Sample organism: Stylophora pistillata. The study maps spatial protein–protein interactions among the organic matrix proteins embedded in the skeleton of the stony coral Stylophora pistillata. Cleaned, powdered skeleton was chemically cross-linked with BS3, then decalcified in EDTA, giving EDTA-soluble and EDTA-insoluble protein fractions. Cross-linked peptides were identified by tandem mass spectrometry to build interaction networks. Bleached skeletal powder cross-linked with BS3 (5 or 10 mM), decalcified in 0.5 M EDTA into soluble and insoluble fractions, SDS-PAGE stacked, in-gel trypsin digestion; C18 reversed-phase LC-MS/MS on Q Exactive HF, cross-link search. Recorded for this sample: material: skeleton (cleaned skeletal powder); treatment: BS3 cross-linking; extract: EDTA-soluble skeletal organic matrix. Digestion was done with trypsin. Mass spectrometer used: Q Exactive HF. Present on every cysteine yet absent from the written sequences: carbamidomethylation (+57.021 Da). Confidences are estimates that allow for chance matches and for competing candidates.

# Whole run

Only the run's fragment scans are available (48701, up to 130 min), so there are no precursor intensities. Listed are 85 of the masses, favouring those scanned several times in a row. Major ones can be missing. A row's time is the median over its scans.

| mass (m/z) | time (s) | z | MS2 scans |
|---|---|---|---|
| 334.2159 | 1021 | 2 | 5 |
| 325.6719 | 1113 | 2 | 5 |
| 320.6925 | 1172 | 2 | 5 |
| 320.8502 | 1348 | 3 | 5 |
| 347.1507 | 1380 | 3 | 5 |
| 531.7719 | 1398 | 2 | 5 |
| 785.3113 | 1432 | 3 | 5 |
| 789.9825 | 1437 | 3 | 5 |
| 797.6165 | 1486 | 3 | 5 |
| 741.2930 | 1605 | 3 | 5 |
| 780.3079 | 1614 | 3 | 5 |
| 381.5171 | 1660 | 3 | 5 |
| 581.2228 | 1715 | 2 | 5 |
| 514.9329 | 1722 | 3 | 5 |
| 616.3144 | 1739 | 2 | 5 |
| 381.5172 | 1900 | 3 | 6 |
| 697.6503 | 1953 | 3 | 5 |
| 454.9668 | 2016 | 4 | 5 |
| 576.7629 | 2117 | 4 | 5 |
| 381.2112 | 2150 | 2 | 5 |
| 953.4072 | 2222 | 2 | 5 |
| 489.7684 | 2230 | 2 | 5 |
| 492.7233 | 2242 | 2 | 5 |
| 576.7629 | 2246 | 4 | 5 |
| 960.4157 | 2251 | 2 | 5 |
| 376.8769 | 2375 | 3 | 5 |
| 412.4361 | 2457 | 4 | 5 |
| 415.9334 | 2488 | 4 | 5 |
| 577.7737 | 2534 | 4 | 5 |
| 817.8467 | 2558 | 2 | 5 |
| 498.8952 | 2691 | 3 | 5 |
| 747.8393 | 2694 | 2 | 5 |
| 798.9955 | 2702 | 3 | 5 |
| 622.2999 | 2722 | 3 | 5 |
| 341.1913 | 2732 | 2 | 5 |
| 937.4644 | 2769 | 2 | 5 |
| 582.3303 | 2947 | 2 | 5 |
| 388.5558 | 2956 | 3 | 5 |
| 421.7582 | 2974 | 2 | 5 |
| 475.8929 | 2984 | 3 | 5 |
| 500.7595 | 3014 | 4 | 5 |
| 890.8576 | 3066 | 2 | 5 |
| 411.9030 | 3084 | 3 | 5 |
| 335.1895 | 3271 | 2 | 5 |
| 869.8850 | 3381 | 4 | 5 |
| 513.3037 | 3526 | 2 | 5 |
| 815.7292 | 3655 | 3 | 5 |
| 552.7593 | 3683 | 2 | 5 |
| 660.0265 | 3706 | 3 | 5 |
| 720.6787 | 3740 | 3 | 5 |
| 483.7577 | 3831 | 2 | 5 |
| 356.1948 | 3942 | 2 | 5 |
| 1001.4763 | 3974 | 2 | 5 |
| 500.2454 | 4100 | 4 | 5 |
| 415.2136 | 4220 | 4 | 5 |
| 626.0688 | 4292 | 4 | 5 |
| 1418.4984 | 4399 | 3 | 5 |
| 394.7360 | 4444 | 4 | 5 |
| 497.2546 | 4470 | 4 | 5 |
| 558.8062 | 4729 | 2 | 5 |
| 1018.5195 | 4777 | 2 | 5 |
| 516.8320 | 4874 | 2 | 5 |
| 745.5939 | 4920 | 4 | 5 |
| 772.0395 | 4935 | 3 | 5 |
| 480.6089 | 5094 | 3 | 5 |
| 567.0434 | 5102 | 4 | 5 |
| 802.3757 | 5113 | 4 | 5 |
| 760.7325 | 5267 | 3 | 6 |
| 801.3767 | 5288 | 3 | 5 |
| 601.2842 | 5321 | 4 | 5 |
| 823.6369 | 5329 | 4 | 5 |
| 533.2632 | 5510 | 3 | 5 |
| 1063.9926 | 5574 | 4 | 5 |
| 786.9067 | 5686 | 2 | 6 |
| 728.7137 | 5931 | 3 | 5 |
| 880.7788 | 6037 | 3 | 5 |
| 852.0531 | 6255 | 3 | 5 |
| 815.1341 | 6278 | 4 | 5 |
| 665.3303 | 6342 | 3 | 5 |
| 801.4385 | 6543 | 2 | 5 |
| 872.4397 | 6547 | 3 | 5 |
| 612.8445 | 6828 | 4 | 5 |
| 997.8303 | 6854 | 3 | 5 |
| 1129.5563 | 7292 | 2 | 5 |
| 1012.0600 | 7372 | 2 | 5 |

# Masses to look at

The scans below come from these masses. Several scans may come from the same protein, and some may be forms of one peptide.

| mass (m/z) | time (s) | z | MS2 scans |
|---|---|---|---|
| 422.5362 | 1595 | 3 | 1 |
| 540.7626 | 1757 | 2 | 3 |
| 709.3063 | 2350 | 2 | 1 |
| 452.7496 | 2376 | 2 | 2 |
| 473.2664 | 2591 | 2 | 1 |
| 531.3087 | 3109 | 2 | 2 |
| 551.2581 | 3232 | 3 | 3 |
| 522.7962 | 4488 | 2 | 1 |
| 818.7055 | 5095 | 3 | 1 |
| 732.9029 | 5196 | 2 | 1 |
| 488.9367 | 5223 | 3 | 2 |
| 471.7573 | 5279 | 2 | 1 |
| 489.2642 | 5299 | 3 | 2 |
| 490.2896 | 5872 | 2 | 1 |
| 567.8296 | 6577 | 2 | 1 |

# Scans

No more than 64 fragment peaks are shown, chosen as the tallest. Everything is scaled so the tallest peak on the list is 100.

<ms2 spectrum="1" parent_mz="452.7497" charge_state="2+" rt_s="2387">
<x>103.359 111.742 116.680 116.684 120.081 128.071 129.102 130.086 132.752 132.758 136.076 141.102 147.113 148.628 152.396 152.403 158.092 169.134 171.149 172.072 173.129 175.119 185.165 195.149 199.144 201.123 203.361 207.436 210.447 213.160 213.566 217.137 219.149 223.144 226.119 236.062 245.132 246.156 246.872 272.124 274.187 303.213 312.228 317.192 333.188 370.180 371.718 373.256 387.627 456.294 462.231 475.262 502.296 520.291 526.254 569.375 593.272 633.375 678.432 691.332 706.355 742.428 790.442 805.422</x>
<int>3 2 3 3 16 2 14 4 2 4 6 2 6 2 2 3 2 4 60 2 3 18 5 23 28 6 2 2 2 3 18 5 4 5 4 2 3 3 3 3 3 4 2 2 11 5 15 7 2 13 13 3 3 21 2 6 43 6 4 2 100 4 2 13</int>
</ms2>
ID: VVIMESAR (confident)
Matched peaks: 158.092 y1-17, 171.149 a2, 175.119 y1, 185.165 int. VI-28, 199.144 b2, 213.160 int. VI, 217.137 int. IM-28, 245.132 int. IM, 246.156 y2, 312.228 b3, 333.188 y3, 462.231 y4, 593.272 y5, 706.355 y6, 805.422 y7

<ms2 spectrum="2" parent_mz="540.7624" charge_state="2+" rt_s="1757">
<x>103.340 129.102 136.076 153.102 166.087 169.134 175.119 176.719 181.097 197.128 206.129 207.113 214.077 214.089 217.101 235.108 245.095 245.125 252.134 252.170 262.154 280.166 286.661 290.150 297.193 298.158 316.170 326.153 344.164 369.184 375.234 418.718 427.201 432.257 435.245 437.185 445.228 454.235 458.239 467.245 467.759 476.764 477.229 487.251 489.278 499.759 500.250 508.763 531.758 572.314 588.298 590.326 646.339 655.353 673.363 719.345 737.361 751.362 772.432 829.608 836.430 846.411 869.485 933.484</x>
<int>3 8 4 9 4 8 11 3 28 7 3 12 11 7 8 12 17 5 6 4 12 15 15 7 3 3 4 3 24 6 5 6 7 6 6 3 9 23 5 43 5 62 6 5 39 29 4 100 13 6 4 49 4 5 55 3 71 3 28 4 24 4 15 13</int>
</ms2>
ID: M(+15.99)PVM(+15.99)TGGISR (confident)
Matched peaks: 169.134 int. PV-28, 175.119 y1, 181.097 b2-64, 197.128 int. PV, 217.101 a2, 245.095 b2, 245.125 y2-17, 262.154 y2, 280.166 b3-64, 286.661 y6-18^2+, 316.170 a3, 326.153 b3-18, 344.164 b3, 369.184 y7^2+, 375.234 y3, 418.718 y8^2+, 427.201 b4-64, 432.257 y4, 435.245 y9-64^2+, 458.239 y9-18^2+, 467.245 y9^2+, 489.278 y5, 508.763 p-64^2+, 531.758 p-18^2+, 572.314 y6-18, 590.326 y6, 673.363 y7-64, 719.345 y7-18, 737.361 y7, 772.432 y8-64, 836.430 y8, 869.485 y9-64, 933.484 y9

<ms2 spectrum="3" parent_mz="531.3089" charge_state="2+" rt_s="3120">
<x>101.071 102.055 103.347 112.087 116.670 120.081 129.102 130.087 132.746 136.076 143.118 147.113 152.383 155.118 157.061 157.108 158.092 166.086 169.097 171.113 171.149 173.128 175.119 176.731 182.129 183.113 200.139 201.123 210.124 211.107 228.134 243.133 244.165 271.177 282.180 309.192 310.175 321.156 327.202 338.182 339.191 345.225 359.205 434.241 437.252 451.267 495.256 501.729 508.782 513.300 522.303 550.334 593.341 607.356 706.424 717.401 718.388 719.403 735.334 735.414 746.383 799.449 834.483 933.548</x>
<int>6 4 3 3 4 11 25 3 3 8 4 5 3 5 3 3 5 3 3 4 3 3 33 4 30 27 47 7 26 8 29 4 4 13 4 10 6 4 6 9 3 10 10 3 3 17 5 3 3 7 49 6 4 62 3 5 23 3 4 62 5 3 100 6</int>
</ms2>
ID: QVVQGVLYR (confident)
Matched peaks: 101.071 a1, 112.087 R-17 immonium, 136.076 Y immonium, 157.108 y1-18, 158.092 y1-17, 175.119 y1, 200.139 a2, 210.124 b2-18, 211.107 b2-17, 228.134 b2, 309.192 b3-18, 310.175 b3-17, 321.156 y2-17, 327.202 b3, 338.182 y2, 434.241 y3-17, 437.252 b4-18, 451.267 y3, 495.256 b5-17, 522.303 p-18^2+, 550.334 y4, 593.341 b6-18, 607.356 y5, 706.424 b7-18, 718.388 y6-17, 735.414 y6, 834.483 y7, 933.548 y8

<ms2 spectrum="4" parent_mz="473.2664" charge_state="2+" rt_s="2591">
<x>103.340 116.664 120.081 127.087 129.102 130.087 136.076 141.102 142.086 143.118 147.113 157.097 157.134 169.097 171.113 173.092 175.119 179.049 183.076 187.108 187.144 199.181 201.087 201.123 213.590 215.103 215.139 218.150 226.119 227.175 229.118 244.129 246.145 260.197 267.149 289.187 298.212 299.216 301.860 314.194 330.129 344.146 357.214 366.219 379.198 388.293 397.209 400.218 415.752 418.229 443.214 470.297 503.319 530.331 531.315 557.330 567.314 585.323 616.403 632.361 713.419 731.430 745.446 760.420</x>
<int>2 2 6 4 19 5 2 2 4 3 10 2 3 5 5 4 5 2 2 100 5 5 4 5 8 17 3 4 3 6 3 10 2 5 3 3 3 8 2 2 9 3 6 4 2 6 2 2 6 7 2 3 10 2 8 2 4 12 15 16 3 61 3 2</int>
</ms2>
ID: DVDLDKIK (confident)
Matched peaks: 129.102 y1-18, 130.087 y1-17, 147.113 y1, 187.108 a2, 201.123 int. DL-28, 215.103 b2, 229.118 int. DL, 244.129 int. DK, 260.197 y2, 330.129 b3, 344.146 int. DLD, 357.214 y6-18^2+, 366.219 y6^2+, 388.293 y3, 400.218 b7^2+, 415.752 y7^2+, 443.214 b4, 470.297 int. LDKI, 503.319 y4, 616.403 y5, 713.419 y6-18, 731.430 y6

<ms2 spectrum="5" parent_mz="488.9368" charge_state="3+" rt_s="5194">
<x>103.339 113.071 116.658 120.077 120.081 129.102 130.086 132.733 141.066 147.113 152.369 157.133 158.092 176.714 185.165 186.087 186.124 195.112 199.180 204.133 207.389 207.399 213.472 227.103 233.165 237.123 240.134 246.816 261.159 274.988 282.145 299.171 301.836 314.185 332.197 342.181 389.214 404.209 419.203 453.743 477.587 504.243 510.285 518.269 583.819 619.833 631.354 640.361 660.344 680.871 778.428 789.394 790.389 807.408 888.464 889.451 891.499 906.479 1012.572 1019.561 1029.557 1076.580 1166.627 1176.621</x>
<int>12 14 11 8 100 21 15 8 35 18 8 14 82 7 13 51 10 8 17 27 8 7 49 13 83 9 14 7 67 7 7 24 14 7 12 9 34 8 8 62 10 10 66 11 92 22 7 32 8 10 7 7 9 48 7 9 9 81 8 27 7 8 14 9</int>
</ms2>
ID: NALFIVFRDGQGK (confident)
Matched peaks: 120.081 F immonium, 129.102 y1-18, 130.086 y1-17, 147.113 y1, 158.092 a2, 186.087 b2, 186.124 y2-18, 195.112 y4^2+, 204.133 y2, 233.165 int. LF-28, 261.159 int. LF, 282.145 b3-17, 299.171 b3, 332.197 y3, 389.214 y4, 404.209 y7^2+, 419.203 int. FRD, 453.743 y8^2+, 504.243 y5, 510.285 y9^2+, 518.269 int. VFRD, 583.819 y10^2+, 631.354 y11-18^2+, 640.361 y11^2+, 660.344 y6, 789.394 y7-18, 790.389 y7-17, 807.408 y7, 888.464 y8-18, 889.451 y8-17, 906.479 y8, 1019.561 y9, 1076.580 b9, 1166.627 y10

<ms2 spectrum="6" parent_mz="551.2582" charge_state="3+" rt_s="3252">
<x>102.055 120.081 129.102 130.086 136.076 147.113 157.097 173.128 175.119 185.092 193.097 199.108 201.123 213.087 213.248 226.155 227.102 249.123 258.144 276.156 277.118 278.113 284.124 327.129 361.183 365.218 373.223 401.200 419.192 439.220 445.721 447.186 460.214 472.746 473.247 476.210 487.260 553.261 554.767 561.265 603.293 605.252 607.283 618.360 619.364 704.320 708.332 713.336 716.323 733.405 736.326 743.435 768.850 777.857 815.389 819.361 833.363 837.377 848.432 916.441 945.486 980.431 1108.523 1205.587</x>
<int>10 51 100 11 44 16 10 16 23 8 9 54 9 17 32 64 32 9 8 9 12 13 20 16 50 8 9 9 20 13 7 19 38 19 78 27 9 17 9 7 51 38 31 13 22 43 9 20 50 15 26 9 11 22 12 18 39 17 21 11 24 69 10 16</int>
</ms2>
ID: TRSDFETVYNYEK (confident)
Matched peaks: 102.055 E immonium, 120.081 F immonium, 129.102 y1-18, 130.086 y1-17, 136.076 Y immonium, 147.113 y1, 258.144 y2-18, 276.156 y2, 419.192 b7^2+, 439.220 y3, 460.214 b4, 553.261 y4, 607.283 b5, 708.332 a6, 716.323 y5, 736.326 b6, 815.389 y6, 819.361 b7-18, 837.377 b7, 916.441 y7

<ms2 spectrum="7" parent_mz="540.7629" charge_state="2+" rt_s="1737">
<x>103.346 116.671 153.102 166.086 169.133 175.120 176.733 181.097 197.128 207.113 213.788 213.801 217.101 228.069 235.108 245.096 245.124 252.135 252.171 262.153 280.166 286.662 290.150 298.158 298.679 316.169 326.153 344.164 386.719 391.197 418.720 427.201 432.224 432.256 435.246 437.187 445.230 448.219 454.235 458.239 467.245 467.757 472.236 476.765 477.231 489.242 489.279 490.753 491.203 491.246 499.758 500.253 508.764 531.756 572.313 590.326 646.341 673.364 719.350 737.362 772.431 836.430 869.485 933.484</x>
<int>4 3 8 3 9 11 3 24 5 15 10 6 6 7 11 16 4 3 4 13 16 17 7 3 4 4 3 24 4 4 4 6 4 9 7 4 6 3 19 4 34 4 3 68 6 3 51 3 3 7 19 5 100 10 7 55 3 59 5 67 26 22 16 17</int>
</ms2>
Same precursor as scan 2 and at about the same time. The peaks in common include scan 2's y4, y5, y6, y7, y8, y8^2+, y9 and y9^2+.
ID: M(+15.99)PVM(+15.99)TGGISR (confident)
Matched peaks: 169.133 int. PV-28, 175.120 y1, 181.097 b2-64, 197.128 int. PV, 217.101 a2, 245.096 b2, 245.124 y2-17, 262.153 y2, 280.166 b3-64, 286.662 y6-18^2+, 316.169 a3, 326.153 b3-18, 344.164 b3, 386.719 y8-64^2+, 418.720 y8^2+, 427.201 b4-64, 432.256 y4, 435.246 y9-64^2+, 458.239 y9-18^2+, 467.245 y9^2+, 489.279 y5, 491.203 b4, 508.764 p-64^2+, 531.756 p-18^2+, 572.313 y6-18, 590.326 y6, 673.364 y7-64, 719.350 y7-18, 737.362 y7, 772.431 y8-64, 836.430 y8, 869.485 y9-64, 933.484 y9

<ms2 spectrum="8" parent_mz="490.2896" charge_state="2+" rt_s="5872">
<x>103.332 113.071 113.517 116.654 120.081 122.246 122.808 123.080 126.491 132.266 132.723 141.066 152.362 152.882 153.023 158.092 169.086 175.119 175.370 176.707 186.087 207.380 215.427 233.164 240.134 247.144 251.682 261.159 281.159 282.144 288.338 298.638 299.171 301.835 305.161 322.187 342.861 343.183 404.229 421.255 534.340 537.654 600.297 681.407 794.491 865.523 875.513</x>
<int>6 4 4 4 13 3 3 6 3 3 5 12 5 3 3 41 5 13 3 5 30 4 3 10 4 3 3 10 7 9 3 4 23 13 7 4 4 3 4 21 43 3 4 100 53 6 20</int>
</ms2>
Against scan 5, the neutral mass is about 485.22 Da lighter. The peaks in common include that scan's b2 and b3. Moved by the same mass: that scan's y6 to 175.119 (y1 here), y7 to 322.187 (y2 here), y8 to 421.255 (y3 here), y9 to 534.340 (y4 here), y10 to 681.407 (y5 here).
ID: NALFIVFR (confident)
Matched peaks: 120.081 F immonium, 158.092 a2, 175.119 y1, 186.087 b2, 233.164 int. LF-28, 247.144 int. VF, 261.159 int. LF, 281.159 b3-18, 282.144 b3-17, 299.171 b3, 305.161 y2-17, 322.187 y2, 404.229 y3-17, 421.255 y3, 534.340 y4, 681.407 y5, 794.491 y6, 865.523 y7

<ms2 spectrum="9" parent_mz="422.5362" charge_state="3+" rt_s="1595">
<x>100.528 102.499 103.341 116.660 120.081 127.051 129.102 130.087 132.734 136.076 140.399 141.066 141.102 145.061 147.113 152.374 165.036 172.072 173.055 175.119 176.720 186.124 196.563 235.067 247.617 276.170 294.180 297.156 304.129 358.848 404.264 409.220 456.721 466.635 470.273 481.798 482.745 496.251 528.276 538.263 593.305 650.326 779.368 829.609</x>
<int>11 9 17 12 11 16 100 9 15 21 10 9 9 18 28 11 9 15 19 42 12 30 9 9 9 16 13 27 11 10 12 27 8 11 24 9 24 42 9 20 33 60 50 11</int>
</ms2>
ID: DGQGKEGPSSFR as its M+1 isotope (confident)
Matched peaks: 120.081 F immonium, 145.061 a2, 173.055 b2, 175.119 y1, 186.124 int. GK, 297.156 y5^2+, 409.220 y3, 482.745 y9^2+, 496.251 y4, 538.263 y10-17^2+, 593.305 y5, 650.326 y6, 779.368 y7

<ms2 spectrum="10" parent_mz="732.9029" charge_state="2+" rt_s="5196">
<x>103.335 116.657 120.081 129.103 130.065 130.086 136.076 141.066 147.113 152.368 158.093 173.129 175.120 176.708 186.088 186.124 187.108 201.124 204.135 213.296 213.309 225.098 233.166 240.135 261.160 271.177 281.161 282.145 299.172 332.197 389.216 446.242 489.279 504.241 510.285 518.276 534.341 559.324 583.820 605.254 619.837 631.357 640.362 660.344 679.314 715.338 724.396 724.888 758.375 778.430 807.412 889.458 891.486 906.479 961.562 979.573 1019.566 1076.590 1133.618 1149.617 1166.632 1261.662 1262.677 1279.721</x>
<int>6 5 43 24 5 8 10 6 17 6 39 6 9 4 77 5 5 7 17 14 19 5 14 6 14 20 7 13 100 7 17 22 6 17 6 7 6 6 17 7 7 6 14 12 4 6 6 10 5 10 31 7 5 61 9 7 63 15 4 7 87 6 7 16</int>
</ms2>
The same neutral mass as scan 5, in a different charge state and at about the same time. Shared peaks include that scan's y6, y7, y8, y9, y9^2+, y10, y10^2+ and y11^2+.
ID: NALFIVFRDGQGK (confident)
Matched peaks: 120.081 F immonium, 129.103 y1-18, 130.086 y1-17, 147.113 y1, 158.093 a2, 186.088 b2, 186.124 y2-18, 187.108 y2-17, 204.135 y2, 233.166 int. LF-28, 261.160 int. LF, 271.177 a3, 281.161 b3-18, 282.145 b3-17, 299.172 b3, 332.197 y3, 389.216 y4, 446.242 b4, 504.241 y5, 510.285 y9^2+, 518.276 int. VFRD, 559.324 b5, 583.820 y10^2+, 631.357 y11-18^2+, 640.362 y11^2+, 660.344 y6, 724.396 p-17^2+, 807.412 y7, 889.458 y8-17, 906.479 y8, 961.562 b8, 1019.566 y9, 1076.590 b9, 1133.618 b10, 1149.617 y10-17, 1166.632 y10, 1261.662 b11, 1279.721 y11

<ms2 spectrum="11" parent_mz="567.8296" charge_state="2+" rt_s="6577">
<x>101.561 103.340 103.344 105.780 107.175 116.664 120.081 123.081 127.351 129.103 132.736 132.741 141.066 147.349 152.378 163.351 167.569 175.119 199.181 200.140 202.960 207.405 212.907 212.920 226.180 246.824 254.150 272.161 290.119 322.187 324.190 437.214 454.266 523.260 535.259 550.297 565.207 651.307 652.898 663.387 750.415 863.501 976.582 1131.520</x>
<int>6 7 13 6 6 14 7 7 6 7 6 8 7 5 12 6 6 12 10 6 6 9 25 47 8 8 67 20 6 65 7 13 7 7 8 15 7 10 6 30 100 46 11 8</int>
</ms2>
ID: GTLLSLLDFR (confident)
Matched peaks: 120.081 F immonium, 141.066 b2-18, 175.119 y1, 254.150 b3-18, 272.161 b3, 322.187 y2, 437.214 y3, 454.266 b5-18, 550.297 y4, 663.387 y5, 750.415 y6, 863.501 y7, 976.582 y8

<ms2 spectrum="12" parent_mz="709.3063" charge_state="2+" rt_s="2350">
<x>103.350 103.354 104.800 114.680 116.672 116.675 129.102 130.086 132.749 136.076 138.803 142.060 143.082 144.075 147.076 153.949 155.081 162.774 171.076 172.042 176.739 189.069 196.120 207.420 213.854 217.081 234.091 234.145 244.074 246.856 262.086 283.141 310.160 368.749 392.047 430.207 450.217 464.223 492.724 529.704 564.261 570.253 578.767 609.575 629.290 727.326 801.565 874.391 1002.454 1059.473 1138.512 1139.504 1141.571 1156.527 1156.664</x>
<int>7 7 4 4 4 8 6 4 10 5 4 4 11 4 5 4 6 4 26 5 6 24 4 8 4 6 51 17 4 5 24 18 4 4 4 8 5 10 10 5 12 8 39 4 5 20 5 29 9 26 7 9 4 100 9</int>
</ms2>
ID: CTPGQFYNSESK (confident)
Matched peaks: 129.102 y1-18, 130.086 y1-17, 136.076 Y immonium, 155.081 int. PG, 217.081 int. SE, 234.091 a2, 234.145 y2, 244.074 b2-18, 262.086 b2, 283.141 int. PGQ, 430.207 int. PGQF, 450.217 y4, 492.724 y8-18^2+, 564.261 y5, 570.253 y10-17^2+, 578.767 y10^2+, 629.290 y11^2+, 727.326 y6, 874.391 y7, 1002.454 y8, 1059.473 y9, 1138.512 y10-18, 1139.504 y10-17, 1156.527 y10

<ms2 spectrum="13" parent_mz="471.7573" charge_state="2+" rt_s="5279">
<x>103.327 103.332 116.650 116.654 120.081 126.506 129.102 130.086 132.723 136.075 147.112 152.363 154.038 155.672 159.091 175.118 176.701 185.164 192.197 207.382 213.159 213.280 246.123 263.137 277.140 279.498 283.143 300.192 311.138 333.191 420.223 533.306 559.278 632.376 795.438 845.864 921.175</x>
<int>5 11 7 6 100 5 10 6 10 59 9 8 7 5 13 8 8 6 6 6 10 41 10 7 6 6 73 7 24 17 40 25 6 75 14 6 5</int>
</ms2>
ID: FYVISWK (confident)
Matched peaks: 120.081 F immonium, 129.102 y1-18, 130.086 y1-17, 136.075 Y immonium, 147.112 y1, 159.091 W immonium, 185.164 int. VI-28, 213.159 int. VI, 263.137 int. YV, 283.143 a2, 300.192 int. VIS, 311.138 b2, 333.191 y2, 420.223 y3, 533.306 y4, 632.376 y5, 795.438 y6

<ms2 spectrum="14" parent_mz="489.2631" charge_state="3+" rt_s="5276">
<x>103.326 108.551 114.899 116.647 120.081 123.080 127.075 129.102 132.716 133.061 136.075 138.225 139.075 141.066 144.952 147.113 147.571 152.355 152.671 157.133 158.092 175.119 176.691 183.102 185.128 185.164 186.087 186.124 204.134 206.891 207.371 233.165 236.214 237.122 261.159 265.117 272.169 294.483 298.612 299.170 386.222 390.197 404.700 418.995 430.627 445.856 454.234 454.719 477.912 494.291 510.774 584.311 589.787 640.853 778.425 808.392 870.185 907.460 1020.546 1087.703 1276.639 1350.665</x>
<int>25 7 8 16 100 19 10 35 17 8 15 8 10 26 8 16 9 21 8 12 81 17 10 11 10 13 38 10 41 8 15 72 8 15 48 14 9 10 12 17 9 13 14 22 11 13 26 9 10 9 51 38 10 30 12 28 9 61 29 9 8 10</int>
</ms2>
Relative to scan 10, the neutral mass is about 0.98 Da heavier. The peaks in common include scan 10's b2, b3, y1 and y2. Shifted by that mass, divided by the ion's charge: scan 10's y4 to 390.197, y7 to 808.392, y8 to 907.460, y9 to 1020.546, y9^2+ to 510.774.
ID: NALFIVFRDGQ(+0.98)GK (confident)
Matched peaks: 120.081 F immonium, 129.102 y1-18, 147.113 y1, 157.133 int. AL-28, 158.092 a2, 185.128 int. AL, 186.087 b2, 186.124 y2-18, 204.134 y2, 233.165 int. LF-28, 261.159 int. LF, 299.170 b3, 390.197 y4, 404.700 y7^2+, 454.234 y8^2+, 510.774 y9^2+, 584.311 y10^2+, 640.853 y11^2+, 808.392 y7, 907.460 y8, 1020.546 y9

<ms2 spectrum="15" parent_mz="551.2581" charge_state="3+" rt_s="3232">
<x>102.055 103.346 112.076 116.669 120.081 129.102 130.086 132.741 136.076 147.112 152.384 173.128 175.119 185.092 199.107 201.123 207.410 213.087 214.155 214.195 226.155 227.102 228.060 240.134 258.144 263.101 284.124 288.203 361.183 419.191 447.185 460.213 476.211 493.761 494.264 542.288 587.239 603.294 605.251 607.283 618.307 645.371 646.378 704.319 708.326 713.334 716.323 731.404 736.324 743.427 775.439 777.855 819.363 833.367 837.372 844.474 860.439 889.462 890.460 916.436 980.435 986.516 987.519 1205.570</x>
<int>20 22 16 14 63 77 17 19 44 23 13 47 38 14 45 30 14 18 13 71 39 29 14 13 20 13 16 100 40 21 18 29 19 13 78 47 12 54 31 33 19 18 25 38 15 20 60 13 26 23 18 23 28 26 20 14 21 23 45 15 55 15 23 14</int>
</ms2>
Same precursor as scan 6 and at about the same time. Recurring here: that scan's b4, b5, b6, b7, b7^2+, y1, y5 and y7.
ID: TRSDFETVYNYEK (confident)
Matched peaks: 102.055 E immonium, 120.081 F immonium, 129.102 y1-18, 130.086 y1-17, 136.076 Y immonium, 147.112 y1, 258.144 y2-18, 419.191 b7^2+, 460.213 b4, 607.283 b5, 708.326 a6, 716.323 y5, 736.324 b6, 819.363 b7-18, 837.372 b7, 916.436 y7

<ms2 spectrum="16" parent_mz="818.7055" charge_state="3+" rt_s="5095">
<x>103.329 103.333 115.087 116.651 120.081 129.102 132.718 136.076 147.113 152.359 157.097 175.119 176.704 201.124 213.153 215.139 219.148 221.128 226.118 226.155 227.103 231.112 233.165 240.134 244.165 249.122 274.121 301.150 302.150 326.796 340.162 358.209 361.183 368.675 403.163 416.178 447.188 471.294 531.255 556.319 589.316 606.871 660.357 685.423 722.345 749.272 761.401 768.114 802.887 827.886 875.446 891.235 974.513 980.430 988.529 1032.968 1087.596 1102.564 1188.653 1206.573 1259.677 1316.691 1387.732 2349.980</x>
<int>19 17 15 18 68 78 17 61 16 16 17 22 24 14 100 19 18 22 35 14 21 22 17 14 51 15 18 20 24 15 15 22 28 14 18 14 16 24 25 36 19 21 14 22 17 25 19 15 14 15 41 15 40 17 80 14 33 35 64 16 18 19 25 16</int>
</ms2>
ID: LCEWCPQNTYQN(+0.98)SSTILNPK (probable)
Matched peaks: 129.102 y1-18, 136.076 Y immonium, 147.113 y1, 226.155 y2-18, 244.165 y2, 274.121 b2, 340.162 int. PQN, 358.209 y3, 403.163 b3, 471.294 y4, 685.423 y6, 749.272 b5, 974.513 y9, 1102.564 y10

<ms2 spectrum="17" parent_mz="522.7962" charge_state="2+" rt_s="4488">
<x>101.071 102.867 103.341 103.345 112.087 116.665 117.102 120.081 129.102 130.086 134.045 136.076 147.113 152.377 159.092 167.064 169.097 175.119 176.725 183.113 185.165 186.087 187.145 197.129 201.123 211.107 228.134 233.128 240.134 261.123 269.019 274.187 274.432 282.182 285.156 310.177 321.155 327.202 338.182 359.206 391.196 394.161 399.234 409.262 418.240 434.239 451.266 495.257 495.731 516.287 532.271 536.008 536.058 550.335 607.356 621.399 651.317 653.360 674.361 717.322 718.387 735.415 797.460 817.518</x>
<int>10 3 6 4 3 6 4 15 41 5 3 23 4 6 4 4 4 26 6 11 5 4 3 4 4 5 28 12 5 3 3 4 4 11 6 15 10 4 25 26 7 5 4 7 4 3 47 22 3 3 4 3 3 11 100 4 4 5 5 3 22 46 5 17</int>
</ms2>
Against scan 3, this peptide measures about 17.03 Da lighter. Recurring here: scan 3's y1, y2, y3, y4, y5 and y6. Shifted by that mass: that scan's b2 to 211.107, b3 to 310.177.
ID: (-17.03)-QVVQGVLYR (confident)
Matched peaks: 101.071 Q immonium, 112.087 R-17 immonium, 136.076 Y immonium, 175.119 y1, 183.113 a2, 186.087 int. QG, 211.107 b2, 228.134 int. VQ, 282.182 a3, 285.156 int. VQG, 310.177 b3, 321.155 y2-17, 327.202 int. VVQ, 338.182 y2, 434.239 y3-17, 451.266 y3, 495.257 b5, 550.335 y4, 607.356 y5, 718.387 y6-17, 735.415 y6

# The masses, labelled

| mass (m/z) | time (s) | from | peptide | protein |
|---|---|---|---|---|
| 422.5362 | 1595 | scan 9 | DGQGKEGPSSFR as its M+1 isotope | Scube1 |
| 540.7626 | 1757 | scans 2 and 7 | M(+15.99)PVM(+15.99)TGGISR | Cystatin domain-containing protein (A0A2B4SHT6) |
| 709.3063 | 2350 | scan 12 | CTPGQFYNSESK | Scube1 |
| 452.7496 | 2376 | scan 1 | VVIMESAR | Scube1 |
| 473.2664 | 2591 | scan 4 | DVDLDKIK | Scube1 |
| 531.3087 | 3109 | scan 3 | QVVQGVLYR | Cystatin domain-containing protein (A0A2B4SHT6) |
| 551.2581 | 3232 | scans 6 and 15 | TRSDFETVYNYEK | Uncharacterized protein (A0A2B4SDS8) |
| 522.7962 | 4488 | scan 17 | (-17.03)-QVVQGVLYR | Cystatin domain-containing protein (A0A2B4SHT6) |
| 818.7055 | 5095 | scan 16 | LCEWCPQNTYQN(+0.98)SSTILNPK | Scube1 |
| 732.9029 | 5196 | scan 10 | NALFIVFRDGQGK | Scube1 |
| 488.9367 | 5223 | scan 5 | NALFIVFRDGQGK | Scube1 |
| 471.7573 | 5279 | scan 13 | FYVISWK | THBS3 |
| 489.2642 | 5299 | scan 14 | NALFIVFRDGQ(+0.98)GK | Scube1 |
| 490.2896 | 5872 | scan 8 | NALFIVFR | Scube1 |
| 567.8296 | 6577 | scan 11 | GTLLSLLDFR | THBS3 |

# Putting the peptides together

- Scans 1, 4, 5, 8, 9, 10, 12, 14 and 16: 7 peptides of Signal peptide, CUB and EGF-like domain-containing protein 1 (Scube1, A0A2B4RTK8). These scans cover residues 68-75, 122-141, 235-242, 437-456 and 537-548 of its 1257 residues.
- Scans 2, 3, 7 and 17: 2 peptides of Cystatin domain-containing protein (AWC38_SpisGene6626, A0A2B4SHT6). These scans cover residues 1-10 and 55-63 of its 147 residues.
- Scans 11 and 13: 2 peptides of Thrombospondin-3 (THBS3, A0A2B4ST53). These scans cover residues 198-207 and 837-843 of its 980 residues.